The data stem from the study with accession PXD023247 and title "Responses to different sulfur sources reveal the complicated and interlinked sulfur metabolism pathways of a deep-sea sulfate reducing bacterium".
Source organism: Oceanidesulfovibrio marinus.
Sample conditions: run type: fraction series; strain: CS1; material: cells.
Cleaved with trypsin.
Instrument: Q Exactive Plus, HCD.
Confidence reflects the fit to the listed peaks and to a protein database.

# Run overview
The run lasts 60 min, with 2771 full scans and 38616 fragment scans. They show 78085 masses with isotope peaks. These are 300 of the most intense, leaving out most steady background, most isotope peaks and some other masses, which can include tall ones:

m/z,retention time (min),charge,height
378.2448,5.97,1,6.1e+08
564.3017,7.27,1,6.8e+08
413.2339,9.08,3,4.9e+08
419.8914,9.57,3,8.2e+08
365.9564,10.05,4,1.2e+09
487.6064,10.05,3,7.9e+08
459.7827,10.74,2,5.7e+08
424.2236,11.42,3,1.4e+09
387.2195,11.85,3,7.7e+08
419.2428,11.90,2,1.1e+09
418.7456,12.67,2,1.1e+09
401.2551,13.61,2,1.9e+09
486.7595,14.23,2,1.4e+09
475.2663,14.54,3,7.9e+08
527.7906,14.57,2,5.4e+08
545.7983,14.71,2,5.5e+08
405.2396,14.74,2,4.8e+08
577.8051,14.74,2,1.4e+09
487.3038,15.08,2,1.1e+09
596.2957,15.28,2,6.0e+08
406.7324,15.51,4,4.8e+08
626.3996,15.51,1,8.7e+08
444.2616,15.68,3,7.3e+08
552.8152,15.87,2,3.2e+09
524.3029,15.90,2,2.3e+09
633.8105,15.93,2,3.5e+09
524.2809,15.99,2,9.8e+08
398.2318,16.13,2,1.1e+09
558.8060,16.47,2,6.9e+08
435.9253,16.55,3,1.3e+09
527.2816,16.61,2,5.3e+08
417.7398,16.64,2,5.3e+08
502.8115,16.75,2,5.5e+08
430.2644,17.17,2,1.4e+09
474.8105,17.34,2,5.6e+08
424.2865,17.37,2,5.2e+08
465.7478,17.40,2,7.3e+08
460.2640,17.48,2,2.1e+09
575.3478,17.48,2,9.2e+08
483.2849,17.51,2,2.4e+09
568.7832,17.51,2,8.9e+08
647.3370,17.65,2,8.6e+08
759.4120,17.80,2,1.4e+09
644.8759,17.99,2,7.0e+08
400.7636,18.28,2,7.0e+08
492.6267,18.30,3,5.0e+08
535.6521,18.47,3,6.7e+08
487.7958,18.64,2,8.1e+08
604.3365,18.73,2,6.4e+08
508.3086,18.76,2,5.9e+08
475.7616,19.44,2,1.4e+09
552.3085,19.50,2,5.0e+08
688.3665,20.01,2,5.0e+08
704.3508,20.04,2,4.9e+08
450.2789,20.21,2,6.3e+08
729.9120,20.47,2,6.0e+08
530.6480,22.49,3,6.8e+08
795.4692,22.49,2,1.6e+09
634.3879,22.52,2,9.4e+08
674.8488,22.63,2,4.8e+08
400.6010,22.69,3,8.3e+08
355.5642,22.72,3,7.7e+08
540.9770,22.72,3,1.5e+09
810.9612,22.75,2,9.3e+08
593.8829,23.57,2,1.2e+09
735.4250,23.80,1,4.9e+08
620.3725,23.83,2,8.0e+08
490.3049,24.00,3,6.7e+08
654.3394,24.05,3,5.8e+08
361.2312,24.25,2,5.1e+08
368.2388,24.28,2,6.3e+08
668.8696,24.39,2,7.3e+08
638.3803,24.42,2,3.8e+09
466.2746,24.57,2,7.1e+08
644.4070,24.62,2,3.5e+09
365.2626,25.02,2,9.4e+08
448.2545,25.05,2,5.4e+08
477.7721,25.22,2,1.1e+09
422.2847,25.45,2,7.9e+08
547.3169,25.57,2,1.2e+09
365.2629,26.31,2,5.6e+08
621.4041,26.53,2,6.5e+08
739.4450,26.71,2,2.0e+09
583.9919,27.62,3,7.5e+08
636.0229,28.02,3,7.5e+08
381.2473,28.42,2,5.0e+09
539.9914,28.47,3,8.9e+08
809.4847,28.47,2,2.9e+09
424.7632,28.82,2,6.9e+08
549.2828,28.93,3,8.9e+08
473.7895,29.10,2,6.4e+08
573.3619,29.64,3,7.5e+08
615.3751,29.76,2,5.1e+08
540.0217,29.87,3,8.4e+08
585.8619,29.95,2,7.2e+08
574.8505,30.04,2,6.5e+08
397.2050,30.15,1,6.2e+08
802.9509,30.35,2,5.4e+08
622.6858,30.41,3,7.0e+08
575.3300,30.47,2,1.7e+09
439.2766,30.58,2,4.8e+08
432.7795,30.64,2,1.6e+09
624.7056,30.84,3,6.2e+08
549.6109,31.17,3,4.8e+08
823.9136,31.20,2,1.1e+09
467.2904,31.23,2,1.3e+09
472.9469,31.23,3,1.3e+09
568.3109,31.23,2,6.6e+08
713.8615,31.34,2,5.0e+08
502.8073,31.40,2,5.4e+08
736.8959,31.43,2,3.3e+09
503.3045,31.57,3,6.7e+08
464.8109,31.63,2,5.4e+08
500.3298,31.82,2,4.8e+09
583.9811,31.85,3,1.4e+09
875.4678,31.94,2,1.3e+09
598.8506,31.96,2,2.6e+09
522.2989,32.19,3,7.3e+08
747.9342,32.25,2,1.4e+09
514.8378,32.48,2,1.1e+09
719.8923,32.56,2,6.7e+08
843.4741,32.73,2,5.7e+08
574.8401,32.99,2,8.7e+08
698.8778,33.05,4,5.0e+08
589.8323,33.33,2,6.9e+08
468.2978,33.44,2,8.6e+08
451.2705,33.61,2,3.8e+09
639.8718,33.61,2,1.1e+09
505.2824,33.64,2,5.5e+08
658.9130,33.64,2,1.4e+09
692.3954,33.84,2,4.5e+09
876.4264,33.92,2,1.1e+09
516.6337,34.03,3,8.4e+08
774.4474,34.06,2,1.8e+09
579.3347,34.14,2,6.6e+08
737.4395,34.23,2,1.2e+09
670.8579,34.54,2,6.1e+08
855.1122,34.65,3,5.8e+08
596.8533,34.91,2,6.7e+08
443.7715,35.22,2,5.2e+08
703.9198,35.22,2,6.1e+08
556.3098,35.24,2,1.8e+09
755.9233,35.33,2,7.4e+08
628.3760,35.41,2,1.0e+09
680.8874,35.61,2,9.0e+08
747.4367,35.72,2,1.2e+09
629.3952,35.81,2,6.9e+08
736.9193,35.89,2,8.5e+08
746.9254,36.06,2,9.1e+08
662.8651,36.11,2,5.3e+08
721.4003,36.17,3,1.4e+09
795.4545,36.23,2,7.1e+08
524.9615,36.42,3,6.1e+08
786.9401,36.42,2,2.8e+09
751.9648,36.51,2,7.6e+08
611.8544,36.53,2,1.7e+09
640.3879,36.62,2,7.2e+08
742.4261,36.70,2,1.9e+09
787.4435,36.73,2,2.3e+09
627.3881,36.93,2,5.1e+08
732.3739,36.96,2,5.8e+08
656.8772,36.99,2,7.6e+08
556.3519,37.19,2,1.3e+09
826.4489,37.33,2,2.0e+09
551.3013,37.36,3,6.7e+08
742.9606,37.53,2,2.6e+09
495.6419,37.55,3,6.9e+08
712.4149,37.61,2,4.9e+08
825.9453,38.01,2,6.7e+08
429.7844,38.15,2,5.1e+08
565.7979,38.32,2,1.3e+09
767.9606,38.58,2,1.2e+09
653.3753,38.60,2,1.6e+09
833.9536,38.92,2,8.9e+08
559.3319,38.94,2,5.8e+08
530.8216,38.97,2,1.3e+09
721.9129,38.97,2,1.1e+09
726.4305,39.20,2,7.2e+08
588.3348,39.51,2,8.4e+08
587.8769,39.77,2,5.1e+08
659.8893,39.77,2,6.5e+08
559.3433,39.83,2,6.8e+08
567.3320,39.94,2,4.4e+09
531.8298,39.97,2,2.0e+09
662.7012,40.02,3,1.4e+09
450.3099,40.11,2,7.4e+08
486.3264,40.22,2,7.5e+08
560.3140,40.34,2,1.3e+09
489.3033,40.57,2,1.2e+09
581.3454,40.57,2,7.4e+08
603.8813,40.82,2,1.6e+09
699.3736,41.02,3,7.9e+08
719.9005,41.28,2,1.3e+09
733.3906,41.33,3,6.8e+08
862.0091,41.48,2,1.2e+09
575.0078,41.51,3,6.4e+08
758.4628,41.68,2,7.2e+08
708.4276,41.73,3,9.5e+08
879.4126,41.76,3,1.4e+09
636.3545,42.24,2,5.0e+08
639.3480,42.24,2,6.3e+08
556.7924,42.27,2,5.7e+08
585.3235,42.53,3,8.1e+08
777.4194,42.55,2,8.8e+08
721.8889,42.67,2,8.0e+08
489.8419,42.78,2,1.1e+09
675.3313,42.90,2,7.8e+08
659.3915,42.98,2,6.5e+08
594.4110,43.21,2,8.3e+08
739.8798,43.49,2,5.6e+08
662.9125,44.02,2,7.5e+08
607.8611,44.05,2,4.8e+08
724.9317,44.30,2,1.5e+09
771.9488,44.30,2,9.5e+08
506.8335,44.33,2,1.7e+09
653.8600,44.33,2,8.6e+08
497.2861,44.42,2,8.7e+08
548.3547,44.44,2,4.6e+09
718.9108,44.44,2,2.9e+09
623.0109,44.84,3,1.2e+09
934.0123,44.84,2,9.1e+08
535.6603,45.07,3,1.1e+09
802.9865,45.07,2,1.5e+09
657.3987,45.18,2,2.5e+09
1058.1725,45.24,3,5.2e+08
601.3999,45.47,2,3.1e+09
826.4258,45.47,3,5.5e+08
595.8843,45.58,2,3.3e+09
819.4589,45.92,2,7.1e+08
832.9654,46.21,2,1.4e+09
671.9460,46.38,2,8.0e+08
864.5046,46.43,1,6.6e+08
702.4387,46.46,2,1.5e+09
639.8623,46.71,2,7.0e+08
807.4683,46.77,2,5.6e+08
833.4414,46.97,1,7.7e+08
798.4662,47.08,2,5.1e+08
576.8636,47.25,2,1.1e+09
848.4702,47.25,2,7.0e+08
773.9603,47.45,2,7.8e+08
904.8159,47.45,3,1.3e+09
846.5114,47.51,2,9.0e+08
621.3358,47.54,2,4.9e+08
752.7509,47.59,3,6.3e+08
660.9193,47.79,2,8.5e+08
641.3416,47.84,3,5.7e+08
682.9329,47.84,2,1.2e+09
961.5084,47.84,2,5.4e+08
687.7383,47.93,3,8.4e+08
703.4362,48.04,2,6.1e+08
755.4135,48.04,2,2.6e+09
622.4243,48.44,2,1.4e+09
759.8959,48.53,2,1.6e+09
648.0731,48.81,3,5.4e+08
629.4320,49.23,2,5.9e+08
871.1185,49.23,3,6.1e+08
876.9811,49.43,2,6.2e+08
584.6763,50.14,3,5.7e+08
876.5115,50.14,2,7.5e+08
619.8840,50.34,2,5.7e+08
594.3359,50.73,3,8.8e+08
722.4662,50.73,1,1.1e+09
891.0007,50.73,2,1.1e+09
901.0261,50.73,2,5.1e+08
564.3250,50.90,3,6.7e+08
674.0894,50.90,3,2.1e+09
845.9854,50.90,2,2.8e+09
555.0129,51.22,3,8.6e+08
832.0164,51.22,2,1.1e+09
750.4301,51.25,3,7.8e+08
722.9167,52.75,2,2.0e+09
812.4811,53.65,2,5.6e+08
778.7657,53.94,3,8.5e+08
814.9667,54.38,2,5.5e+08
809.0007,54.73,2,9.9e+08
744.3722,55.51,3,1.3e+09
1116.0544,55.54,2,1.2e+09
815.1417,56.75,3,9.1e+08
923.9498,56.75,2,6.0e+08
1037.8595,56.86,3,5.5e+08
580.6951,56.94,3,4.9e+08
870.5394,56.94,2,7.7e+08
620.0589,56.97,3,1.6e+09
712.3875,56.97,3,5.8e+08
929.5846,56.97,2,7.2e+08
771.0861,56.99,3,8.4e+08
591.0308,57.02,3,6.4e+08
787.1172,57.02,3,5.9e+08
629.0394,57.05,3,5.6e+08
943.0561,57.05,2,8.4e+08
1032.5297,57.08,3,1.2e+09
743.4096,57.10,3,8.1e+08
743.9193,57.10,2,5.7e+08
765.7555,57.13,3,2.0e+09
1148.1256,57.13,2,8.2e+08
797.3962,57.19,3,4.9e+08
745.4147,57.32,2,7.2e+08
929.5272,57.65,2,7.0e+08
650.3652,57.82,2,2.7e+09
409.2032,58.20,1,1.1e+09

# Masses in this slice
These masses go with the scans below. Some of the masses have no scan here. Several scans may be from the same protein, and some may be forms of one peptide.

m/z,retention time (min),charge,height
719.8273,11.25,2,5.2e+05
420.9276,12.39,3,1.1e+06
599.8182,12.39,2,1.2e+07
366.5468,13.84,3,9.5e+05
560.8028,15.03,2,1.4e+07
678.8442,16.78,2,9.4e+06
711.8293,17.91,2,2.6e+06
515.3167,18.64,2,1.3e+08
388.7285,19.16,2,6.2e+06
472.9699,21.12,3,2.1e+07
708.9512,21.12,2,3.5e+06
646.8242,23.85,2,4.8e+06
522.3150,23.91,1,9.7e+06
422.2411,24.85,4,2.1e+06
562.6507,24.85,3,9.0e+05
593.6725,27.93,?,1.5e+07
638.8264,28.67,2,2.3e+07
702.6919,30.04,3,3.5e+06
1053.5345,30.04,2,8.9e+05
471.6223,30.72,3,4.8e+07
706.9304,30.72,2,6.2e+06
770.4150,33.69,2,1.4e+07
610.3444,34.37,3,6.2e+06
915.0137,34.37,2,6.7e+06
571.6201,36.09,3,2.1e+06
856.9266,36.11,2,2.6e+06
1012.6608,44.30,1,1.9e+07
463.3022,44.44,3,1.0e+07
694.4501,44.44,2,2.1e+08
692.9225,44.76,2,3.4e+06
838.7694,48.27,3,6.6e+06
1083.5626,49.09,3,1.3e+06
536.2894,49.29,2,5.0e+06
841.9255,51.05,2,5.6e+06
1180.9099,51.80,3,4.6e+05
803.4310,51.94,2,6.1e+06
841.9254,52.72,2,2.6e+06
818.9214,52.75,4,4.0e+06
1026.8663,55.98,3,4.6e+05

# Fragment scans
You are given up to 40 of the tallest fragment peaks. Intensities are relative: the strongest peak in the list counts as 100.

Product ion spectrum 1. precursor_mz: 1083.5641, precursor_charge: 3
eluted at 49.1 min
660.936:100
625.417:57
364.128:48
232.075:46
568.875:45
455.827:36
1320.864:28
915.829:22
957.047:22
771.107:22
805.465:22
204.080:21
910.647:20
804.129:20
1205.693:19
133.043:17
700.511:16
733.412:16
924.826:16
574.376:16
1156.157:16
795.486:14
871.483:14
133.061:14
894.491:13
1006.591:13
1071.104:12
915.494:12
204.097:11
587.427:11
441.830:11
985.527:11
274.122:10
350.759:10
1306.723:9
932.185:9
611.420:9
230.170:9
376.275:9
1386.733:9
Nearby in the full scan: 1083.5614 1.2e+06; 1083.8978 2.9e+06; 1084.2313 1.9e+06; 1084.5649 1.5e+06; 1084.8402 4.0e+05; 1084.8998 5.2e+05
Matched peaks:
y1: 133.061
y2: 204.097
y3: 364.128
b1: 587.427
b2: 700.511
b2^2: 350.759
b4: 910.647
b4^2: 455.827
b6^2: 568.875
b7^2: 625.417
b8: 1320.864
b8^2: 660.936
b11^2: 795.486
b14^2: 957.047
b15^2: 1006.591
b16^2: 1071.104
b18^2: 1156.157
b19^2: 1205.693
b21^2: 1306.723
b22^2: 1386.733
int C[+57.0215]A-CO: 204.080
int C[+57.0215]A: 232.075
int C[+57.0215]I: 274.122
C(cam) immonium: 133.043
whole tag: 230.170
Leading candidate: [+229.1629]-K[+229.1629]LPLPELAPGDEGHVEGLVSDC[+57.0215]IC[+57.0215]AN
Confidence: 99%
Also possible: none in contention
From: Ferrous iron transport protein A (E8L03_08720, A0ABX6NEL6)

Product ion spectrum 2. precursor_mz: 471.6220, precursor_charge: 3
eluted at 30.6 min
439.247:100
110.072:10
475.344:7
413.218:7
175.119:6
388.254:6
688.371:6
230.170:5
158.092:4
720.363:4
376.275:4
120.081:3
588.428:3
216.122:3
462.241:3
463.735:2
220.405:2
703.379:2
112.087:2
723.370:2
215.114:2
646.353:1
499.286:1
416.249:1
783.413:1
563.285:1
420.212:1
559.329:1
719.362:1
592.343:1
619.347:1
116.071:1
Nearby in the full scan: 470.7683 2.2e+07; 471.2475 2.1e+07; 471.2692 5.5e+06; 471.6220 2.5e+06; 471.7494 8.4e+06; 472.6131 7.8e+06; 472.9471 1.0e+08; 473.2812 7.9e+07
Matched peaks:
y1: 376.275
y2: 475.344
y3: 588.428
b3: 559.329
b4: 688.371
b5^2: 413.218
H immonium: 110.072
whole tag: 230.170
Leading candidate: [+229.1629]-DTLEHLVK[+229.1629]
Confidence: 99%
Also possible: none in contention
From: Dynamin family protein (E8L03_14545, A0ABX6NHM7)

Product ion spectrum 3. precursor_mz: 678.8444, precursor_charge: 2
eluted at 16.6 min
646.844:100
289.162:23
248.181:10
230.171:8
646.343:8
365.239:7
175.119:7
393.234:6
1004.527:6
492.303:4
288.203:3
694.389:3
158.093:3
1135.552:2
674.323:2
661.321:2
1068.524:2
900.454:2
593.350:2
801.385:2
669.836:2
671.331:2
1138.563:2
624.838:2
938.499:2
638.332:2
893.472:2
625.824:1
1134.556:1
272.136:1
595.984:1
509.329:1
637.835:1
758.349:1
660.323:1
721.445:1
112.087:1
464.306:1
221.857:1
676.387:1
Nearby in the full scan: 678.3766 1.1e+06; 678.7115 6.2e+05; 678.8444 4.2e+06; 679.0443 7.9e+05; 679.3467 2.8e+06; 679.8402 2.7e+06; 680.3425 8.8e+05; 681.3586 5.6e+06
Matched peaks:
y1: 175.119
y3: 289.162
b1: 393.234
b2: 492.303
b3: 593.350
b7: 1068.524
y1-NH3: 158.093
y3-NH3: 272.136
y8-CH4SO: 801.385
y9-CH4SO: 900.454
b4-CH4SO: 676.387
b7-CH4SO: 1004.527
a1: 365.239
a2: 464.306
prec-CH4SO^2: 646.844
prec-H2O^2: 669.836
R-NH3 immonium: 112.087
whole tag: 230.171
Leading candidate: [+229.1629]-YVTM[+15.9949]VNDGGR
Confidence: 99%
Also possible: none in contention
From: Ferrous iron transport protein A (E8L03_08720, A0ABX6NEL6)

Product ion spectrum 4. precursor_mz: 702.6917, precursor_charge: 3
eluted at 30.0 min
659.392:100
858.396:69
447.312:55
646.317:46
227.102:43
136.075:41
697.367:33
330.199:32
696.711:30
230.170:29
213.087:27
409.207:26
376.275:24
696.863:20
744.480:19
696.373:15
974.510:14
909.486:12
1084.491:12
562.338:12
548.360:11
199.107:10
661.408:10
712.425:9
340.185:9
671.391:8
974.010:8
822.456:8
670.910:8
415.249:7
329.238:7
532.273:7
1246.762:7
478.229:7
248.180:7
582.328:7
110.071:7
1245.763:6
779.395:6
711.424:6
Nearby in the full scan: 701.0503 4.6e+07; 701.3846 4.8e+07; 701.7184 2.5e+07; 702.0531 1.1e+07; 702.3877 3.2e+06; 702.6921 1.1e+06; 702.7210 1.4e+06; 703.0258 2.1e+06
Matched peaks:
y1: 376.275
y2: 447.312
y3: 562.338
y4: 659.392
y4^2: 330.199
y5: 822.456
y6: 909.486
b3: 532.273
b4: 646.317
b6: 858.396
b8: 1084.491
int PE-CO: 199.107
int PD: 213.087
int PE: 227.102
int PEI: 340.185
Y immonium: 136.075
whole tag: 230.170
Leading candidate: [+229.1629]-AC[+57.0215]ANPDPEISYPDAK[+229.1629]
Confidence: 99%
Also possible: none in contention
From: Malate dehydrogenase (E8L03_13895, A0ABX6NIA6)

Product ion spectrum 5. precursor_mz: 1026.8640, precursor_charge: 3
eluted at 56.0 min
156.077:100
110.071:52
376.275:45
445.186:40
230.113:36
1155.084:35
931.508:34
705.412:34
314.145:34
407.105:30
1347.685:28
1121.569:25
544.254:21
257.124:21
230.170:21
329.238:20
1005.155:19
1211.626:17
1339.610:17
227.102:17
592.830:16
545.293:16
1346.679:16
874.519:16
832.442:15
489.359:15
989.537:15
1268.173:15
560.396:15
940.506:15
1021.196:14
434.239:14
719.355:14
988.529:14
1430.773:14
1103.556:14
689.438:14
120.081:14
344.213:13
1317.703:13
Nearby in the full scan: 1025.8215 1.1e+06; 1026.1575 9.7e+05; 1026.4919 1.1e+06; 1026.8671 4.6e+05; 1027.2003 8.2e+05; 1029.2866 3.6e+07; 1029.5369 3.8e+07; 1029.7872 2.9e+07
Matched peaks:
y1: 156.077
y2: 257.124
y3: 314.145
y4: 445.186
y5: 544.254
b1: 329.238
b5: 705.412
b8: 988.529
b12: 1430.773
b16^2: 940.506
b20^2: 1155.084
b21^2: 1211.626
b22^2: 1268.173
b23^2: 1317.703
b16-H2O^2: 931.508
prec-NH3^3: 1021.196
H immonium: 110.071
whole tag: 230.170
b8 M+1: 989.537
Leading candidate: [+229.1629]-VVGGYPADTILDIAHQENADIIVMGTH
Confidence: 99%
Also possible: none in contention
From: Universal stress protein (DQK91_14310, A0A6P1ZG32)

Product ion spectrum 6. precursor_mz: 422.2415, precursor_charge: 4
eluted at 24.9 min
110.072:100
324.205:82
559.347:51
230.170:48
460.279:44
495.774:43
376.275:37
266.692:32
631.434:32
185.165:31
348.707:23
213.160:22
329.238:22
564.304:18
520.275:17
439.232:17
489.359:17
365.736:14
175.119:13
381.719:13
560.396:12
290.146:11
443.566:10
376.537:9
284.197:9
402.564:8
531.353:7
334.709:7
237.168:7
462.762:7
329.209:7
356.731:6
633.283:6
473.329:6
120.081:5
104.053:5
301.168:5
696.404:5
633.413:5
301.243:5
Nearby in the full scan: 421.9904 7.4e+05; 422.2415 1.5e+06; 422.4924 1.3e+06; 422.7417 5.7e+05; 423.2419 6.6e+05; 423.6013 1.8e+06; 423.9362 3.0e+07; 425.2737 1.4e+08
Matched peaks:
y1: 376.275
y2^2: 266.692
y3^2: 324.205
y4^2: 381.719
y5^2: 439.232
y6^2: 495.774
y7^2: 564.304
y7^3: 376.537
b1: 329.238
b2: 460.279
b3: 559.347
b4: 696.404
b4^2: 348.707
b6^2: 462.762
b7^2: 520.275
a1: 301.243
a3: 531.353
M immonium: 104.053
H immonium: 110.072
whole tag: 230.170
Leading candidate: [+229.1629]-VMVHLDDDRK[+229.1629]
Confidence: 99%
Also possible: none in contention
From: Ferrous iron transport protein A (E8L03_08720, A0ABX6NEL6)

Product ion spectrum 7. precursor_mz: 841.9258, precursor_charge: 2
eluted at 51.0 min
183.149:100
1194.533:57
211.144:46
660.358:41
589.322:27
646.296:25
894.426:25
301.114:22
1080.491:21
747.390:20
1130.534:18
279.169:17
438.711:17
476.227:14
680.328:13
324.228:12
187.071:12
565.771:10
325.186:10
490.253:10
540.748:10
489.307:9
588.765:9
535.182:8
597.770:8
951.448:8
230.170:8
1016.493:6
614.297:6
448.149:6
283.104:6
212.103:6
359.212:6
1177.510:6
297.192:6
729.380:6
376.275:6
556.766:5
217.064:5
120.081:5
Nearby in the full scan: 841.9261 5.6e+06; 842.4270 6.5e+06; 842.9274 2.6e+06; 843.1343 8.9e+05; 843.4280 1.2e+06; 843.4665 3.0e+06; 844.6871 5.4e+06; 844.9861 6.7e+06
Matched peaks:
y2: 279.169
y4: 489.307
b1: 359.212
b2: 490.253
b3: 589.322
b4: 660.358
b5: 747.390
b6: 894.426
b7: 951.448
b8: 1080.491
b9: 1194.533
b5-H2O: 729.380
b8-CH4SO: 1016.493
b9-CH4SO: 1130.534
b9-NH3: 1177.510
int GEN-H2O: 283.104
int GEN: 301.114
int PII: 324.228
int NPI: 325.186
int M[+15.9949]GEN: 448.149
F immonium: 120.081
whole tag: 230.170
Leading candidate: [+229.1629]-EMVASM[+15.9949]GENPIIF
Confidence: 90%
Also possible: none in contention
From: Malate dehydrogenase (E8L03_13895, A0ABX6NIA6)

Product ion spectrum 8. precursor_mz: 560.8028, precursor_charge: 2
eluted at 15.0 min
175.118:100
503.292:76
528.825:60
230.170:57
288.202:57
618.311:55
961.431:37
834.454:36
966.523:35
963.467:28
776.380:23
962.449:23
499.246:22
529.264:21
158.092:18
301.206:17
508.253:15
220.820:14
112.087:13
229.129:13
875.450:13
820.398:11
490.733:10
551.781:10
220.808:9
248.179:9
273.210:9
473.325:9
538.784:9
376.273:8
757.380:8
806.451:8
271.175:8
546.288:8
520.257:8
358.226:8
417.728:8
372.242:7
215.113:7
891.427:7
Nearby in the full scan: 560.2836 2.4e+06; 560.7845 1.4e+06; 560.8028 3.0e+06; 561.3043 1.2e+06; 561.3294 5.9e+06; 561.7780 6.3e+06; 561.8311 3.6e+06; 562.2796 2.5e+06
Matched peaks:
y1: 175.118
y8: 820.398
b1: 301.206
b2: 372.242
b4: 618.311
b6: 776.380
b7: 875.450
y1-NH3: 158.092
y2-NH3: 229.129
a1: 273.210
R-NH3 immonium: 112.087
whole tag: 230.170
Leading candidate: [+229.1629]-AAMDTGVAR
Confidence: 99%
Also possible: none in contention
From: Malate dehydrogenase (E8L03_13895, A0ABX6NIA6)

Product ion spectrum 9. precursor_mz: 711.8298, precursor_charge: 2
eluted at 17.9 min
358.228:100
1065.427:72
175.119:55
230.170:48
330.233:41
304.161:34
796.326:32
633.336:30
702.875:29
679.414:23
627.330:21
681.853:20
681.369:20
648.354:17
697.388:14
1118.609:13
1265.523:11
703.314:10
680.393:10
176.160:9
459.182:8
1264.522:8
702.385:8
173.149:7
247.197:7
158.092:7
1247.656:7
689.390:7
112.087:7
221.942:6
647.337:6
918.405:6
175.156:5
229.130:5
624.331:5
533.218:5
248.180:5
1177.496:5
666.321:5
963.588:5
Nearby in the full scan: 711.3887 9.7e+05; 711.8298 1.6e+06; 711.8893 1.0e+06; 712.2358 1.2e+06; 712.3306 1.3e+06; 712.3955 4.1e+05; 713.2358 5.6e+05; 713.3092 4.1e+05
Matched peaks:
y1: 175.119
y7: 796.326
y10: 1065.427
y10^2: 533.218
b1: 358.228
b4: 627.330
b6: 918.405
b9: 1177.496
y1-NH3: 158.092
y2-NH3: 229.130
a1: 330.233
prec-NH3^2: 703.314
R-NH3 immonium: 112.087
whole tag: 230.170
Leading candidate: [+229.1629]-QPGDMC[+57.0215]MGAAR
Confidence: 99%
Also possible: none in contention
From: DUF4392 domain-containing protein (DQK91_14720, A0A6P1ZDL1)

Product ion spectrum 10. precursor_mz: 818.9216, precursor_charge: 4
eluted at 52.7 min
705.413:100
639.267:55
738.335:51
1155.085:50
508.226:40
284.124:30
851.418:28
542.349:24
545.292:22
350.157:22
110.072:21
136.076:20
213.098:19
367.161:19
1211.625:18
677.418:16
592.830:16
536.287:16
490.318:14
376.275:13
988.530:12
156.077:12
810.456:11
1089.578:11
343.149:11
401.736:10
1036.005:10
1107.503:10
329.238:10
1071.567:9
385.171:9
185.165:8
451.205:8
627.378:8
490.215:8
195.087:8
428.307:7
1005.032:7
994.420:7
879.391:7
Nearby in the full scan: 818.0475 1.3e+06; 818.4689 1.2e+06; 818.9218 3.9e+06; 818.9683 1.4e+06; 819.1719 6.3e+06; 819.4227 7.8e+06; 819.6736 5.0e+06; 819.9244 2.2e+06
Compared with scan 5, this peptide measures about 194.09 Da heavier. Recurring here: that scan's b1, b5, b8, b20^2, b21^2 and y1. Shifted by that mass: that scan's y2 to 451.205 (y4 here), y3 to 508.226 (y5 here), y4 to 639.267 (y6 here), y5 to 738.335 (y7 here).
Matched peaks:
y1: 156.077
y2: 213.098
y3: 350.157
y4: 451.205
y5: 508.226
y6: 639.267
y7: 738.335
y8: 851.418
y19^2: 1036.005
b1: 329.238
b2: 428.307
b4: 542.349
b5: 705.413
b8: 988.530
b9: 1089.578
b17^2: 1005.032
b20^2: 1155.085
b21^2: 1211.625
y2-H2O: 195.087
y5-H2O: 490.215
b9-H2O: 1071.567
a5: 677.418
int PAD: 284.124
int PADT: 385.171
H immonium: 110.072
Y immonium: 136.076
Leading candidate: [+229.1629]-VVGGYPADTILDIAHQENADIIVMGTHGH
Confidence: 99%
Also possible: none in contention
From: Universal stress protein (DQK91_14310, A0A6P1ZG32)

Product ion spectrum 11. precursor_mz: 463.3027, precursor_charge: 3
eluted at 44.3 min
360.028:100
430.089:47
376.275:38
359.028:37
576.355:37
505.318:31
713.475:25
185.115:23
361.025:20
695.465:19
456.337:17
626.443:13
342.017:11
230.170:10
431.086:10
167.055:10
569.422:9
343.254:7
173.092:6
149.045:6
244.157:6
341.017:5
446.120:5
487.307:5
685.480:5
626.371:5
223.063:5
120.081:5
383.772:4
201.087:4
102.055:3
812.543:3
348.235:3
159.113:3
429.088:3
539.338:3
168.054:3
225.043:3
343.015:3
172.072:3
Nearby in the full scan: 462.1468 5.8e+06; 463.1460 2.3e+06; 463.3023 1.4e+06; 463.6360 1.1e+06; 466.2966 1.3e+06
Matched peaks:
y1: 376.275
y2: 505.318
y3: 576.355
b1: 343.254
b2: 456.337
b3: 569.422
b4: 626.443
b5: 713.475
b6: 812.543
y2-H2O: 487.307
y2-H2O^2: 244.157
b5-H2O: 695.465
a5: 685.480
E immonium: 102.055
whole tag: 230.170
Leading candidate: [+229.1629]-LLLGSVAEK[+229.1629]
Confidence: 99%
Also possible: none in contention
From: Universal stress protein (DQK91_14310, A0A6P1ZG32)

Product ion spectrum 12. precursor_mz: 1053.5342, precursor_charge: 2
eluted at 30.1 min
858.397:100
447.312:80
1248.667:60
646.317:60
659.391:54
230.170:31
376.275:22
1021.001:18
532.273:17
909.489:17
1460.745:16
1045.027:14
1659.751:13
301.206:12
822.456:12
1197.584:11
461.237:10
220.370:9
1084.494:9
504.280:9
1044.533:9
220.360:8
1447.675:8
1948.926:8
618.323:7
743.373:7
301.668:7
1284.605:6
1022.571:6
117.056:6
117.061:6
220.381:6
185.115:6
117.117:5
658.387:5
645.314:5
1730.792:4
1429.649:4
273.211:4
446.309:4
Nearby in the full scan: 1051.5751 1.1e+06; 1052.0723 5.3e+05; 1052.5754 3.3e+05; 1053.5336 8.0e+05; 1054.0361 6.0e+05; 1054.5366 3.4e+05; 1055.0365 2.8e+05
Same neutral mass as scan 4, in a different charge state and at about the same time. Shared peaks include scan 4's b4, b6, b8, y1, y2, y4, y5 and y6.
Matched peaks:
y1: 376.275
y2: 447.312
y4: 659.391
y5: 822.456
y6: 909.489
y7: 1022.571
y9: 1248.667
y11: 1460.745
b1: 301.206
b2: 461.237
b3: 532.273
b4: 646.317
b5: 743.373
b6: 858.397
b8: 1084.494
b9: 1197.584
b10: 1284.605
b11: 1447.675
b13: 1659.751
b14: 1730.792
b11-H2O: 1429.649
a1: 273.211
a3: 504.280
a4: 618.323
prec-H2O^2: 1044.533
prec-NH3^2: 1045.027
whole tag: 230.170
Leading candidate: [+229.1629]-AC[+57.0215]ANPDPEISYPDAK[+229.1629]
Confidence: 99%
Also possible: none in contention
From: Malate dehydrogenase (E8L03_13895, A0ABX6NIA6)

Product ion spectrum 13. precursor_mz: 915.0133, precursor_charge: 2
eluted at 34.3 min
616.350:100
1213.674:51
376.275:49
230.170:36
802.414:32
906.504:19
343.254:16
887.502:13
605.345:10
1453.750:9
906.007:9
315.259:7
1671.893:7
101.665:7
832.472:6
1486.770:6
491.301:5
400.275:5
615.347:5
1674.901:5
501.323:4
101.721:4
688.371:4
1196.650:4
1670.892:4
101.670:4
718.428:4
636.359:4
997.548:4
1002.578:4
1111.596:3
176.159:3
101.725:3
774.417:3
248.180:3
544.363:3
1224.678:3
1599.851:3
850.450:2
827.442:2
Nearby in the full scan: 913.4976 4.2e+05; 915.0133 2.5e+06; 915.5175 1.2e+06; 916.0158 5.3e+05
Matched peaks:
y1: 376.275
y2: 491.301
y3: 605.345
y4: 718.428
y5: 832.472
y7: 1002.578
y9: 1213.674
y12: 1486.770
b1: 343.254
b2: 400.275
b3: 501.323
b4: 616.350
b6: 827.442
b8: 997.548
b9: 1111.596
b10: 1224.678
b12: 1453.750
y9-NH3: 1196.650
a1: 315.259
prec-H2O^2: 906.007
prec-NH3^2: 906.504
whole tag: 230.170
Leading candidate: [+229.1629]-IGTDPNGLNINDK[+229.1629]
Confidence: 99%
Also possible: none in contention
From: Phosphoglucosamine mutase (glmM, A0ABX6NFN6)

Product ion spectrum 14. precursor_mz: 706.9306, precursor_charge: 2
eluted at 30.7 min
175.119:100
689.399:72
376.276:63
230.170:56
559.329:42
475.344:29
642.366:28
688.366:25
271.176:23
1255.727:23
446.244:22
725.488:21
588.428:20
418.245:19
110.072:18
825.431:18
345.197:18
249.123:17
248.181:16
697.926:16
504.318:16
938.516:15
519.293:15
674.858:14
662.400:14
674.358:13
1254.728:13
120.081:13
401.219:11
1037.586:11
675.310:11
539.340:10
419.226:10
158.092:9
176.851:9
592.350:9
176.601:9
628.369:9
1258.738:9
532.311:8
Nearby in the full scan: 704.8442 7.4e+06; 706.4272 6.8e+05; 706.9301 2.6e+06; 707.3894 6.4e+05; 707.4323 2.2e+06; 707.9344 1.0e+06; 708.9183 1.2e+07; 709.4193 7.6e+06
Same neutral mass as scan 2, at another charge and at about the same time. Recurring here: scan 2's b3, b4, y1, y2 and y3.
Matched peaks:
y1: 376.276
y2: 475.344
y3: 588.428
y4: 725.488
b1: 345.197
b2: 446.244
b3: 559.329
b4: 688.366
b5: 825.431
b6: 938.516
b7: 1037.586
b7^2: 519.293
prec-H2O^2: 697.926
H immonium: 110.072
whole tag: 230.170
Leading candidate: [+229.1629]-DTLEHLVK[+229.1629]
Confidence: 99%
Also possible: none in contention
From: Dynamin family protein (E8L03_14545, A0ABX6NHM7)

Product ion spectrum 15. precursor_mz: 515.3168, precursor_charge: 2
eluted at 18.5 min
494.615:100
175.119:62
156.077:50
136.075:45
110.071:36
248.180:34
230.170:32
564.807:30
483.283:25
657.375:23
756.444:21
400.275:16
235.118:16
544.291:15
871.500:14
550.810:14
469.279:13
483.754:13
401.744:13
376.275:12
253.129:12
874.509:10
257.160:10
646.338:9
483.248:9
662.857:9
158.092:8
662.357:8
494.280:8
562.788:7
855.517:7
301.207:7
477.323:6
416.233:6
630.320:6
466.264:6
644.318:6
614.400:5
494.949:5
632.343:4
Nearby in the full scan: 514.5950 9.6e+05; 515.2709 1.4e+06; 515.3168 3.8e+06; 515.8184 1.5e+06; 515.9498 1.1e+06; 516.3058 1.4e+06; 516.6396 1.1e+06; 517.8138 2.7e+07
Matched peaks:
y1: 175.119
y5: 614.400
b2: 416.233
b3: 544.291
b4: 657.375
b5: 756.444
b6: 855.517
y1-NH3: 158.092
y2-NH3: 257.160
whole tag: 230.170
Leading candidate: [+229.1629]-GEQIVVR
Confidence: 98%
Also possible: none in contention
From: Uncharacterized protein (E8L03_04900, A0ABX6NDQ6)

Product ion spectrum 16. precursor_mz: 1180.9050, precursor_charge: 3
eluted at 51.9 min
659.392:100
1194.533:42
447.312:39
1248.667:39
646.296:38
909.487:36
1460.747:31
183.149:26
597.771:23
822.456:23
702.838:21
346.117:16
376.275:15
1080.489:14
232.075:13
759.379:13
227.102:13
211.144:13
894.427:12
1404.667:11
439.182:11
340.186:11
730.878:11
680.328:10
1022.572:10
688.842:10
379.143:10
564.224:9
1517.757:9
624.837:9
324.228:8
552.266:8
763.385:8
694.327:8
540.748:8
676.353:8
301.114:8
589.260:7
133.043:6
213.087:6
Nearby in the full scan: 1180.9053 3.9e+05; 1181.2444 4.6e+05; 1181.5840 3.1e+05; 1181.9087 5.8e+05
Against scan 7, the neutral mass is about 1857.86 Da heavier. Recurring here: scan 7's b6, b8 and b9.
Matched peaks:
y1: 376.275
y2: 447.312
y4: 659.392
y5: 822.456
y6: 909.487
y7: 1022.572
y9: 1248.667
y9^2: 624.837
y11: 1460.747
y11^2: 730.878
b4: 676.353
b5: 763.385
b6: 894.427
b8: 1080.489
b9: 1194.533
b11: 1404.667
b12: 1517.757
int PI-CO: 183.149
int PI: 211.144
int PD: 213.087
int PE: 227.102
int AC[+57.0215]: 232.075
int GEN: 301.114
int PII: 324.228
int PEI: 340.186
int C[+57.0215]AN: 346.117
int FAC[+57.0215]: 379.143
int PDPE: 439.182
int PDPEI: 552.266
C(cam) immonium: 133.043
Leading candidate: [+229.1629]-EM[+15.9949]VASMGENPIIFAC[+57.0215]ANPDPEISYPDAK[+229.1629]
Confidence: 99%
Also possible: none in contention
From: Malate dehydrogenase (E8L03_13895, A0ABX6NIA6)

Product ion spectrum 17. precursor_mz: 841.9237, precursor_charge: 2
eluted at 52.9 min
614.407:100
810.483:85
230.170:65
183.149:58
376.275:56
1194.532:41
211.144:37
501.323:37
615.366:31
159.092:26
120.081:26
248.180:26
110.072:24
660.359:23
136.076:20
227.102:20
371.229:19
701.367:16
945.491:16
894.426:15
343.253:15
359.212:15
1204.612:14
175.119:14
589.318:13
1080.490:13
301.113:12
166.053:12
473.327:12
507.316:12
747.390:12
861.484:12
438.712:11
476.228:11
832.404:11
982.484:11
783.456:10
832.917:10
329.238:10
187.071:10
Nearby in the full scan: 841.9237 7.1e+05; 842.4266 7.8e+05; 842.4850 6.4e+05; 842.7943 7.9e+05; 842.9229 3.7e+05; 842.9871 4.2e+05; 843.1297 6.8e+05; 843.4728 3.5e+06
The same precursor as scan 7, but 2 min later. Recurring here: that scan's b1, b3, b4, b5, b6, b8 and b9.
Matched peaks:
b1: 359.212
b3: 589.318
b4: 660.359
b5: 747.390
b6: 894.426
b8: 1080.490
b9: 1194.532
prec-H2O^2: 832.917
F immonium: 120.081
whole tag: 230.170
Leading candidate: [+229.1629]-EMVASM[+15.9949]GENPIIF
Confidence: 99%
Also possible: none in contention
From: Malate dehydrogenase (E8L03_13895, A0ABX6NIA6)

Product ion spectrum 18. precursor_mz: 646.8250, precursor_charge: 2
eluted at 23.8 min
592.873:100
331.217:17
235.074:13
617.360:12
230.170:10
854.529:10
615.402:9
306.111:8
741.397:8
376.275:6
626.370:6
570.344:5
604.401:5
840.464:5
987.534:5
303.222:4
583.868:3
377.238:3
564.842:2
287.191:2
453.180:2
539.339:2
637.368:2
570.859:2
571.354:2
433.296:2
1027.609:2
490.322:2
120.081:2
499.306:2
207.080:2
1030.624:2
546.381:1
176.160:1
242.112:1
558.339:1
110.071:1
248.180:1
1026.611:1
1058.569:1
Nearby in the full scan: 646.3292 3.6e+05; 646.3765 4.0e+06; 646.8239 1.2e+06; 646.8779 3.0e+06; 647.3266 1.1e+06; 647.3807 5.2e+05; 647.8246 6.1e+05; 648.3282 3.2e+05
Matched peaks:
y1: 376.275
y2: 539.339
y3: 626.370
y4: 741.397
y5: 840.464
y6: 987.534
y7: 1058.569
b2: 235.074
b3: 306.111
b4: 453.180
b3-CH4SO: 242.112
a2: 207.080
F immonium: 120.081
whole tag: 230.170
Leading candidate: M[+15.9949]SAFVDSYK[+229.1629]
Confidence: 99%
Also possible: none in contention
From: Malate dehydrogenase (E8L03_13895, A0ABX6NIA6)

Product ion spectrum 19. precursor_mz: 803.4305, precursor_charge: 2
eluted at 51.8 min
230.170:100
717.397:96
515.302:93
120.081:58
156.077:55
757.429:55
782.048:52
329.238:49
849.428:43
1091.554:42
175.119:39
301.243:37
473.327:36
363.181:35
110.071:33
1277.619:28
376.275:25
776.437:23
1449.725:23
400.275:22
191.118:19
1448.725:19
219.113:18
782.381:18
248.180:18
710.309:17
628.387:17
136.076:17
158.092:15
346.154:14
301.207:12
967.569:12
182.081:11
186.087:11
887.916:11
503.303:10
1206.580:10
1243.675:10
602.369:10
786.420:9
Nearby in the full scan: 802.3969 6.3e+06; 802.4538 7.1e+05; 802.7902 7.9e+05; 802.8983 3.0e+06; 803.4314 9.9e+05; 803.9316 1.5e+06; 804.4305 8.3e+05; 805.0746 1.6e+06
Matched peaks:
y1: 175.119
y3: 363.181
y7: 849.428
y9: 1091.554
y10: 1206.580
y11: 1277.619
b1: 329.238
b2: 400.275
b3: 515.302
b4: 628.387
b5: 757.429
b7: 967.569
b9: 1243.675
y1-NH3: 158.092
y3-NH3: 346.154
a1: 301.243
F immonium: 120.081
whole tag: 230.170
Leading candidate: [+229.1629]-VADIEPLFEMGR
Confidence: 99%
Also possible: none in contention
From: DUF4392 domain-containing protein (DQK91_14720, A0A6P1ZDL1)

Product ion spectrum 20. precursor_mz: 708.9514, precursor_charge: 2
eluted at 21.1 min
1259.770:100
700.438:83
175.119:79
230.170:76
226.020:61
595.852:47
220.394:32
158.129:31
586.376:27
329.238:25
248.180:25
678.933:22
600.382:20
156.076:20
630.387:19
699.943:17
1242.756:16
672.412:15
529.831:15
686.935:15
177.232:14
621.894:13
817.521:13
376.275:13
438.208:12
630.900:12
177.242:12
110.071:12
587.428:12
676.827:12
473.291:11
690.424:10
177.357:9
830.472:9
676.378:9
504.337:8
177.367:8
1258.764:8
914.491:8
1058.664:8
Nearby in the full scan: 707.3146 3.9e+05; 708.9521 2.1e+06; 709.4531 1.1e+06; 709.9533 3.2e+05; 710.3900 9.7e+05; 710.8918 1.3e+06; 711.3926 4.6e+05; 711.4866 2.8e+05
Matched peaks:
y1: 175.119
y5: 600.382
y7: 830.472
b1: 587.428
b3: 817.521
b4^2: 473.291
b5: 1058.664
b5^2: 529.831
b6^2: 586.376
b7^2: 621.894
prec-H2O^2: 699.943
prec-NH3^2: 700.438
whole tag: 230.170
Leading candidate: [+229.1629]-K[+229.1629]TEQLLAR
Confidence: 98%
Also possible: none in contention
From: Uncharacterized protein (DQK91_04575, A0A6P1ZK23)

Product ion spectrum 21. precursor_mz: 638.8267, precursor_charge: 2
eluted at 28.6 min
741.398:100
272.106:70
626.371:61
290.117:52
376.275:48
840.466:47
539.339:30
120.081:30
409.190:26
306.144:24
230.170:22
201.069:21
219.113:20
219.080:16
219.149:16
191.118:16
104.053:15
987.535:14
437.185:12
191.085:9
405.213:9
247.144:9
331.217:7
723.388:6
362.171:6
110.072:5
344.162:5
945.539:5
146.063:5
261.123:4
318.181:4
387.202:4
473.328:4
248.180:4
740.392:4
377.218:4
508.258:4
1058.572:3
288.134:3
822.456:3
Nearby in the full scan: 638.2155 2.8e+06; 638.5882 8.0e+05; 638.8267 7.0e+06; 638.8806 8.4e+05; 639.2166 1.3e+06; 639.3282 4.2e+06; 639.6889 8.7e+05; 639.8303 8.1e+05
Against scan 18, this peptide measures about 16.00 Da lighter. The peaks in common include scan 18's y1, y2, y3, y4, y5, y6 and y7. Moved by the same mass: that scan's b2 to 219.080, b3 to 290.117, b4 to 437.185.
Matched peaks:
y1: 376.275
y2: 539.339
y3: 626.371
y4: 741.398
y5: 840.466
y6: 987.535
y7: 1058.572
b2: 219.080
b3: 290.117
b4: 437.185
y4-H2O: 723.388
y5-H2O: 822.456
b2-H2O: 201.069
b3-H2O: 272.106
a2: 191.085
a4: 409.190
int AF-CO: 191.118
int AF: 219.113
int FV-CO: 219.149
int FV: 247.144
int SAF-H2O: 288.134
int SAF: 306.144
int AFV: 318.181
int FVD: 362.171
int SAFV: 405.213
M immonium: 104.053
F immonium: 120.081
whole tag: 230.170
Leading candidate: MSAFVDSYK[+229.1629]
Confidence: 99%
Also possible: none in contention
From: Malate dehydrogenase (E8L03_13895, A0ABX6NIA6)

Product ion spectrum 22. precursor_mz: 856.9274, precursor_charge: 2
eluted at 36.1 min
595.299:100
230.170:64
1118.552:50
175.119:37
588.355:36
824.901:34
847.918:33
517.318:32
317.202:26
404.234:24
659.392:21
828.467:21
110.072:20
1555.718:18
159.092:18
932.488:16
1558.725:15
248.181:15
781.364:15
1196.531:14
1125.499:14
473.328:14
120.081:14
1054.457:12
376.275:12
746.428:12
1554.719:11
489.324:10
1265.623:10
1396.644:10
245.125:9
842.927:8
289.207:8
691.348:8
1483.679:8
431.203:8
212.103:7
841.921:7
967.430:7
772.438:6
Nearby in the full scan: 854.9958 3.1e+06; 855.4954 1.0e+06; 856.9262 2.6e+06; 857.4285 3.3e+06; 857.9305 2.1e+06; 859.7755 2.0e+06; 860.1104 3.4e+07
Matched peaks:
y1: 175.119
y4: 595.299
y6: 781.364
y8: 967.430
y9: 1054.457
y10: 1125.499
y11: 1196.531
y13: 1396.644
b1: 317.202
b2: 404.234
b3: 517.318
b4: 588.355
b5: 659.392
b6: 746.428
b8: 932.488
b10: 1118.552
b11: 1265.623
y2-NH3: 245.125
y3-NH3: 431.203
a1: 289.207
a3: 489.324
prec-H2O^2: 847.918
F immonium: 120.081
W immonium: 159.092
whole tag: 230.170
Leading candidate: [+229.1629]-SSLAASGEADFWSR
Confidence: 99%
Also possible: none in contention
From: Uncharacterized protein (DQK91_02085, A0A6P1ZLB3)

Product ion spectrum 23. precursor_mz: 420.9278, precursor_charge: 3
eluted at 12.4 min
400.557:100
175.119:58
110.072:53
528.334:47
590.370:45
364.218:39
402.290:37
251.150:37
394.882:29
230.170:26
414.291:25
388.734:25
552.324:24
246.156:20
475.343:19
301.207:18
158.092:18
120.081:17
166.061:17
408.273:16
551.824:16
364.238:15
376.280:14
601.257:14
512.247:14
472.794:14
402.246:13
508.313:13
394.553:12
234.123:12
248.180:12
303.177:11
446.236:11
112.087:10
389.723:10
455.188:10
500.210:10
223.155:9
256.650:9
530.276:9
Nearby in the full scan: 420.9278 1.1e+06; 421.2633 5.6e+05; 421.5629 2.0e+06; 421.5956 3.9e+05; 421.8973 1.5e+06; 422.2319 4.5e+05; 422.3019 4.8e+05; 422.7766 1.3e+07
Matched peaks:
y1: 175.119
y2: 246.156
y4: 446.236
b3^2: 408.273
b4^2: 472.794
b5^2: 508.313
y1-NH3: 158.092
R-NH3 immonium: 112.087
whole tag: 230.170
Leading candidate: [+229.1629]-K[+229.1629]IDEAAR
Confidence: 98%
Also possible: none in contention
From: Ribbon-helix-helix protein, CopG family (E8L03_20700, A0ABX6NKP5)

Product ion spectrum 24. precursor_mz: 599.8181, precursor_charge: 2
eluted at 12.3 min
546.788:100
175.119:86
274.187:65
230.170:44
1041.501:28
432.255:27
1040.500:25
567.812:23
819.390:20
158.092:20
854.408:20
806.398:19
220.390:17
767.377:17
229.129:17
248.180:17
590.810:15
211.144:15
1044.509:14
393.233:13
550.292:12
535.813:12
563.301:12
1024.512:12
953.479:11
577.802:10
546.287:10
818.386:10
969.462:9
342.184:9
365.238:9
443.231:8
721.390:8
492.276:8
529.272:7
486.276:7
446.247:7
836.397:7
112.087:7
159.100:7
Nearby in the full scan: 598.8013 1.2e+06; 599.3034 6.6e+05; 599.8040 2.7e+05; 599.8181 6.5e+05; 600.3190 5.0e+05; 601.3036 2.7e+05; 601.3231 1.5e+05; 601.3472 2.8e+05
Matched peaks:
y1: 175.119
y4: 432.255
y8: 806.398
b1: 393.233
b5: 767.377
b6: 854.408
b7: 953.479
b8: 1024.512
y1-NH3: 158.092
y2-NH3: 229.129
b6-H2O: 836.397
a1: 365.238
prec-H2O^2: 590.810
R-NH3 immonium: 112.087
whole tag: 230.170
Leading candidate: [+229.1629]-YSGTESVAR
Confidence: 99%
Also possible: none in contention
From: Phosphoglucosamine mutase (glmM, A0ABX6NFN6)

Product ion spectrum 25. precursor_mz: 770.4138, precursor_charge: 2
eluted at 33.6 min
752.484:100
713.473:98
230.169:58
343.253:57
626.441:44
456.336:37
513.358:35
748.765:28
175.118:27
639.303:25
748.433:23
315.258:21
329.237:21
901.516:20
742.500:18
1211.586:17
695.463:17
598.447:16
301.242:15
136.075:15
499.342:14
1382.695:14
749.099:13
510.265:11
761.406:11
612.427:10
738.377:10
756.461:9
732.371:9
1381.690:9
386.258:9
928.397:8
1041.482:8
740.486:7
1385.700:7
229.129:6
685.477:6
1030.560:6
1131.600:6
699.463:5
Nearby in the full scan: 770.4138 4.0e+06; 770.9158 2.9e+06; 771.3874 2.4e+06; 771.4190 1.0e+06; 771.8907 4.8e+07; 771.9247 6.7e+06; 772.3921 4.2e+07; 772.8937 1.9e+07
Matched peaks:
y1: 175.118
y4: 510.265
y5: 639.303
y8: 928.397
y9: 1041.482
y11: 1211.586
b1: 329.237
b2: 386.258
b3: 499.342
b4: 612.427
b5: 699.463
b7: 901.516
b8: 1030.560
b9: 1131.600
y2-NH3: 229.129
a1: 301.242
prec-H2O^2: 761.406
Y immonium: 136.075
whole tag: 230.169
Leading candidate: [+229.1629]-VGLLSSDETYAR
Confidence: 99%
Also possible: none in contention
From: Dynamin family protein (E8L03_14545, A0ABX6NHM7)

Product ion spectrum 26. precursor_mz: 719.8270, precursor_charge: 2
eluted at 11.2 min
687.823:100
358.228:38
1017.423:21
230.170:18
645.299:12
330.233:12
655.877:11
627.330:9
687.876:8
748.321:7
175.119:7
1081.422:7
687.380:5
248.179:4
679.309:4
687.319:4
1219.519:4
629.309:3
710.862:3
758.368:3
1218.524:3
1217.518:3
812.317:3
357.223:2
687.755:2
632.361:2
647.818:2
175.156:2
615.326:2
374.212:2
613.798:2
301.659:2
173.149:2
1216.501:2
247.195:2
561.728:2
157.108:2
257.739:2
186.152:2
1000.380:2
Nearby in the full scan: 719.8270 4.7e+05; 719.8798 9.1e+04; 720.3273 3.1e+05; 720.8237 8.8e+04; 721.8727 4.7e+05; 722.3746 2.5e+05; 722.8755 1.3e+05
Against scan 9, this peptide measures about 15.99 Da heavier. The peaks in common include scan 9's b1, b4 and y1. Moved by the same mass: scan 9's y7 to 812.317, y10 to 1081.422.
Matched peaks:
y1: 175.119
y4: 374.212
y7: 812.317
y10: 1081.422
b1: 358.228
b4: 627.330
b5: 758.368
y1-H2O: 157.108
y7-CH4SO: 748.321
y10-CH4SO: 1017.423
a1: 330.233
prec-CH4SO^2: 687.823
whole tag: 230.170
Leading candidate: [+229.1629]-QPGDMC[+57.0215]M[+15.9949]GAAR
Confidence: 95%
Also possible: [+229.1629]-QPGDM[+15.9949]C[+57.0215]MGAAR - 5%
From: DUF4392 domain-containing protein (DQK91_14720, A0A6P1ZDL1)

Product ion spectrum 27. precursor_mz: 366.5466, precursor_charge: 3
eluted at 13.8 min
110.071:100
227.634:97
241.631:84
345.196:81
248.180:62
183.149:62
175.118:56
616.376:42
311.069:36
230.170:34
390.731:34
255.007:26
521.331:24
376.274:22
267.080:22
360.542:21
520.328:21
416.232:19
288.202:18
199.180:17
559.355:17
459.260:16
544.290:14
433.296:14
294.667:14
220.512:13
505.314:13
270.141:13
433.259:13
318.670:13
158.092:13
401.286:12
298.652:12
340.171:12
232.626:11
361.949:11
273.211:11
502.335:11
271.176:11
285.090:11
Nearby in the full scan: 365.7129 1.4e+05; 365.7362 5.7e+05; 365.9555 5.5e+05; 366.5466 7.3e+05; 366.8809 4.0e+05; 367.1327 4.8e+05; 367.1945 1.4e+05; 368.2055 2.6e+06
Matched peaks:
y1: 175.118
y2: 288.202
y3: 401.286
y4: 502.335
y5: 559.355
y6: 616.376
b1: 345.196
b2^2: 241.631
b3^2: 270.141
b4^2: 298.652
y1-NH3: 158.092
y2-NH3: 271.176
b2-H2O^2: 232.626
b5-H2O^2: 340.171
prec-H2O^3: 360.542
H immonium: 110.071
whole tag: 230.170
Leading candidate: [+229.1629]-DHGGTLLR
Confidence: 99%
Also possible: none in contention
From: Phosphoglucosamine mutase (glmM, A0ABX6NFN6)

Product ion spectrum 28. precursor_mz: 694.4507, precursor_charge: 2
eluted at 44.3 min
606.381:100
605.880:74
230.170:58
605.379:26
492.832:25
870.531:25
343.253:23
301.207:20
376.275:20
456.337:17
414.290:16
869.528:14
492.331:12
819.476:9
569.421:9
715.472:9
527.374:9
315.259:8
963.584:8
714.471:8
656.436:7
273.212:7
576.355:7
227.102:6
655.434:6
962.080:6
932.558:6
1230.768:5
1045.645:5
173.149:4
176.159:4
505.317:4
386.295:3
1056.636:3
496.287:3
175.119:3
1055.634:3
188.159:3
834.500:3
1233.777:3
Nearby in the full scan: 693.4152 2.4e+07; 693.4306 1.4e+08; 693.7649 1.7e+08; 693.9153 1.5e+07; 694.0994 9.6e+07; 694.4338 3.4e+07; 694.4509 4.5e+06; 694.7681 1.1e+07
The same neutral mass as scan 11, at another charge and at about the same time. The peaks in common include that scan's b1, b2, b3, y1, y2 and y3.
Matched peaks:
y1: 376.275
y2: 505.317
y3: 576.355
y6: 819.476
y7: 932.558
y8: 1045.645
b1: 343.253
b2: 456.337
b3: 569.421
a1: 315.259
whole tag: 230.170
Leading candidate: [+229.1629]-LLLGSVAEK[+229.1629]
Confidence: 99%
Also possible: none in contention
From: Universal stress protein (DQK91_14310, A0A6P1ZG32)
Likely interfering peptide: [+229.1629]-ALLQVDPELRPQLK[+229.1629], charge 3, m/z 693.43; its peaks: b2 414.290, b3 527.374, b4 655.434, y4 714.471, b6 869.528

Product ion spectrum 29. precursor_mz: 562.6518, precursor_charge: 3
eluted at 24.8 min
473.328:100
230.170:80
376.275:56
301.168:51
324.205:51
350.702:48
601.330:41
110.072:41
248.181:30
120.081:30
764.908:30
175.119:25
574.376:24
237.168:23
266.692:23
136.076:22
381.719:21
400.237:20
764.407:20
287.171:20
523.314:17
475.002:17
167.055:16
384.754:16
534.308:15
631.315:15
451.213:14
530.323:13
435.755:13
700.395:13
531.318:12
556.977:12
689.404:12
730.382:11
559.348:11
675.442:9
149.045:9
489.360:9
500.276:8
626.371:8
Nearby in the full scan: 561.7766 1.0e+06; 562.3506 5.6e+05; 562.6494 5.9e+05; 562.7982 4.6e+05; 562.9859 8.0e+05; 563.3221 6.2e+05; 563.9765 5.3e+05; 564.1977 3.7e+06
Same neutral mass as scan 6, at another charge and at about the same time. Shared peaks include scan 6's b3, y1, y2^2, y3^2 and y4^2.
Matched peaks:
y1: 376.275
y2^2: 266.692
y3^2: 324.205
y4^2: 381.719
b3: 559.348
prec-NH3^3: 556.977
H immonium: 110.072
whole tag: 230.170
Leading candidate: [+229.1629]-VMVHLDDDRK[+229.1629]
Confidence: 95%
Also possible: none in contention
From: Ferrous iron transport protein A (E8L03_08720, A0ABX6NEL6)

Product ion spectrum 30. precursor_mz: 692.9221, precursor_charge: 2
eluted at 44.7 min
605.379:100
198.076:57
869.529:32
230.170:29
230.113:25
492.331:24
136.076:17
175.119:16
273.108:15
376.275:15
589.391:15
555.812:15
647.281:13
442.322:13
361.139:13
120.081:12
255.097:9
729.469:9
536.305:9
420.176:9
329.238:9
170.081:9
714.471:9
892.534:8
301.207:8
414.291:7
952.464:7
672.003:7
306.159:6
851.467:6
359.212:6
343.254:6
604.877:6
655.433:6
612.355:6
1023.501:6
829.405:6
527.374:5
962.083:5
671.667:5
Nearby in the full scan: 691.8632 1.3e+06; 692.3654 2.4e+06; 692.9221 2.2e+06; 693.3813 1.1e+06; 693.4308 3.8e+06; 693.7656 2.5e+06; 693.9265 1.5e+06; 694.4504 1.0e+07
Matched peaks:
y1: 175.119
y7: 729.469
b1: 359.212
whole tag: 230.170
Leading candidate: [+229.1629]-ESPILAVTGLR
Confidence: 55%
Also possible: none in contention
From: Uncharacterized protein (DQK91_02085, A0A6P1ZLB3), if the peptide is right
Likely interfering peptide: [+229.1629]-ALLQVDPELRPQLK[+229.1629], charge 3, m/z 693.43; its peaks: y1 376.275, b2 414.291, b3 527.374, b4 655.433, y4 714.471, b6 869.529

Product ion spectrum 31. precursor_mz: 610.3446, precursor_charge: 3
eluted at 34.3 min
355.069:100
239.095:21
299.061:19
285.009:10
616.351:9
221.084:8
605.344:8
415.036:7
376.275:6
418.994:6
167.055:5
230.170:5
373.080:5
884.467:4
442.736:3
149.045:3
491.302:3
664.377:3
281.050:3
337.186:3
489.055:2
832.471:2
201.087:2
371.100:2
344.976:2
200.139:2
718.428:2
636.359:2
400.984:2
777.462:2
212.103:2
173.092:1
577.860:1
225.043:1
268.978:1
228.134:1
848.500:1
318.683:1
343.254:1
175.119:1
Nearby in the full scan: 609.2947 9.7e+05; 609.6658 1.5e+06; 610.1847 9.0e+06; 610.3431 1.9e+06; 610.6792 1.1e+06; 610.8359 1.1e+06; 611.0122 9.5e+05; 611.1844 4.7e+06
Same neutral mass as scan 13, at another charge and at about the same time. Recurring here: that scan's b1, b4, y1, y2, y3, y4 and y5.
Matched peaks:
y1: 376.275
y2: 491.302
y3: 605.344
y4: 718.428
y5: 832.471
b1: 343.254
b4: 616.351
b7: 884.467
whole tag: 230.170
Leading candidate: [+229.1629]-IGTDPNGLNINDK[+229.1629]
Confidence: 90%
Also possible: none in contention
From: Phosphoglucosamine mutase (glmM, A0ABX6NFN6)

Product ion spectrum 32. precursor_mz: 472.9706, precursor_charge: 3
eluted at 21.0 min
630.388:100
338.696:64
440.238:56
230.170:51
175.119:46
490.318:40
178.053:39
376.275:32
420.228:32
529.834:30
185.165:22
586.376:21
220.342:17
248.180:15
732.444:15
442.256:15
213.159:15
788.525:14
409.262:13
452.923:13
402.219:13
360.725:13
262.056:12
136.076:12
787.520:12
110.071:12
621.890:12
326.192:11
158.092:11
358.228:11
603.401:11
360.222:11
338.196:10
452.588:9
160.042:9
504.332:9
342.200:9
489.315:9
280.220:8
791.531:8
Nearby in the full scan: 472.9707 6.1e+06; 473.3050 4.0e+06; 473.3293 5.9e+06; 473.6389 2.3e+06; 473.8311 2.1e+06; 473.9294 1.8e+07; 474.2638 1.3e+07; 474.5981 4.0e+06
The same neutral mass as scan 20, in a different charge state and at about the same time. The peaks in common include scan 20's b5^2, b6^2, b7^2 and y1.
Matched peaks:
y1: 175.119
b3^2: 409.262
b5^2: 529.834
b6^2: 586.376
b7^2: 621.890
y1-NH3: 158.092
whole tag: 230.170
Leading candidate: [+229.1629]-K[+229.1629]TEQLLAR
Confidence: 95%
Also possible: none in contention
From: Uncharacterized protein (DQK91_04575, A0A6P1ZK23)

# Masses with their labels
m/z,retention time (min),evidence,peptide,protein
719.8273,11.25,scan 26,[+229.1629]-QPGDMC[+57.0215]M[+15.9949]GAAR (site uncertain),DUF4392 domain-containing protein (A0A6P1ZDL1)
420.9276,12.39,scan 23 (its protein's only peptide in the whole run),[+229.1629]-K[+229.1629]IDEAAR,"Ribbon-helix-helix protein, CopG family (A0ABX6NKP5) (rests on one peptide)"
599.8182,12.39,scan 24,[+229.1629]-YSGTESVAR,glmM
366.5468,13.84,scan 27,[+229.1629]-DHGGTLLR,glmM
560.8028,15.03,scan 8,[+229.1629]-AAMDTGVAR,Malate dehydrogenase (A0ABX6NIA6)
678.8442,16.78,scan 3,[+229.1629]-YVTM[+15.9949]VNDGGR,Ferrous iron transport protein A (A0ABX6NEL6)
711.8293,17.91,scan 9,[+229.1629]-QPGDMC[+57.0215]MGAAR,DUF4392 domain-containing protein (A0A6P1ZDL1)
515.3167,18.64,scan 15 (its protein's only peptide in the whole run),[+229.1629]-GEQIVVR,Uncharacterized protein (A0ABX6NDQ6) (rests on one peptide)
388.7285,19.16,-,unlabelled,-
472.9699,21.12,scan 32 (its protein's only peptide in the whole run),[+229.1629]-K[+229.1629]TEQLLAR,Uncharacterized protein (A0A6P1ZK23) (rests on one peptide)
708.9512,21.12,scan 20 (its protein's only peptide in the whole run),[+229.1629]-K[+229.1629]TEQLLAR,Uncharacterized protein (A0A6P1ZK23) (rests on one peptide)
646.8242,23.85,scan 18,M[+15.9949]SAFVDSYK[+229.1629],Malate dehydrogenase (A0ABX6NIA6)
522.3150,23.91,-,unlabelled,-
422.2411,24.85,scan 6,[+229.1629]-VMVHLDDDRK[+229.1629],Ferrous iron transport protein A (A0ABX6NEL6)
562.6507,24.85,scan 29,[+229.1629]-VMVHLDDDRK[+229.1629],Ferrous iron transport protein A (A0ABX6NEL6)
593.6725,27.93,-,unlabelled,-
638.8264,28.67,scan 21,MSAFVDSYK[+229.1629],Malate dehydrogenase (A0ABX6NIA6)
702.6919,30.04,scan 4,[+229.1629]-AC[+57.0215]ANPDPEISYPDAK[+229.1629],Malate dehydrogenase (A0ABX6NIA6)
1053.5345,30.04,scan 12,[+229.1629]-AC[+57.0215]ANPDPEISYPDAK[+229.1629],Malate dehydrogenase (A0ABX6NIA6)
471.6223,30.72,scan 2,[+229.1629]-DTLEHLVK[+229.1629],Dynamin family protein (A0ABX6NHM7)
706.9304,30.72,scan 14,[+229.1629]-DTLEHLVK[+229.1629],Dynamin family protein (A0ABX6NHM7)
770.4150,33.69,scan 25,[+229.1629]-VGLLSSDETYAR,Dynamin family protein (A0ABX6NHM7)
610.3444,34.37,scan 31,[+229.1629]-IGTDPNGLNINDK[+229.1629],glmM
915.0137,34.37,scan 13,[+229.1629]-IGTDPNGLNINDK[+229.1629],glmM
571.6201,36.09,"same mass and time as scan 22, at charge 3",[+229.1629]-SSLAASGEADFWSR,Uncharacterized protein (A0A6P1ZLB3)
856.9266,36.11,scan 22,[+229.1629]-SSLAASGEADFWSR,Uncharacterized protein (A0A6P1ZLB3)
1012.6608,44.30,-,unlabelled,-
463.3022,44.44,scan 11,[+229.1629]-LLLGSVAEK[+229.1629],Universal stress protein (A0A6P1ZG32)
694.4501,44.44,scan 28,[+229.1629]-LLLGSVAEK[+229.1629],Universal stress protein (A0A6P1ZG32)
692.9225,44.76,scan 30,[+229.1629]-ESPILAVTGLR (uncertain),"Uncharacterized protein (A0A6P1ZLB3), if the peptide is right"
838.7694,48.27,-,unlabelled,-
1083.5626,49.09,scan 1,[+229.1629]-K[+229.1629]LPLPELAPGDEGHVEGLVSDC[+57.0215]IC[+57.0215]AN,Ferrous iron transport protein A (A0ABX6NEL6)
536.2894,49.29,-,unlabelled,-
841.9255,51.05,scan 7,[+229.1629]-EMVASM[+15.9949]GENPIIF,Malate dehydrogenase (A0ABX6NIA6)
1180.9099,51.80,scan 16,[+229.1629]-EM[+15.9949]VASMGENPIIFAC[+57.0215]ANPDPEISYPDAK[+229.1629],Malate dehydrogenase (A0ABX6NIA6)
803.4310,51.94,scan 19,[+229.1629]-VADIEPLFEMGR,DUF4392 domain-containing protein (A0A6P1ZDL1)
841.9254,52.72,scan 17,[+229.1629]-EMVASM[+15.9949]GENPIIF,Malate dehydrogenase (A0ABX6NIA6)
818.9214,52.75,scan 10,[+229.1629]-VVGGYPADTILDIAHQENADIIVMGTHGH,Universal stress protein (A0A6P1ZG32)
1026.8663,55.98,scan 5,[+229.1629]-VVGGYPADTILDIAHQENADIIVMGTH,Universal stress protein (A0A6P1ZG32)

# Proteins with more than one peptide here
- Scans 1, 3, 6 and 29: 3 peptides of Ferrous iron transport protein A (E8L03_08720, A0ABX6NEL6). These scans cover residues 78-112 and 136-145 of its 251 residues.
- Scans 2, 14 and 25: 2 peptides of Dynamin family protein (E8L03_14545, A0ABX6NHM7). These scans cover residues 65-76 and 227-234 of its 517 residues.
- Scans 4, 7, 8, 12, 16, 17, 18 and 21: 5 peptides of Malate dehydrogenase (E8L03_13895, A0ABX6NIA6). These scans cover residues 270-297, 397-405 and 429-437 of its 440 residues.
- Scans 5, 10, 11 and 28: 3 peptides of Universal stress protein (DQK91_14310, A0A6P1ZG32). These scans cover residues 90-118 and 124-132 of its 149 residues.
- Scans 9, 19 and 26: 2 peptides of DUF4392 domain-containing protein (DQK91_14720, A0A6P1ZDL1). These scans cover residues 45-55 and 198-209 of its 353 residues.
- Scans 13, 24, 27 and 31: 3 peptides of Phosphoglucosamine mutase (glmM, A0ABX6NFN6). These scans cover residues 207-219, 300-307 and 415-423 of its 450 residues.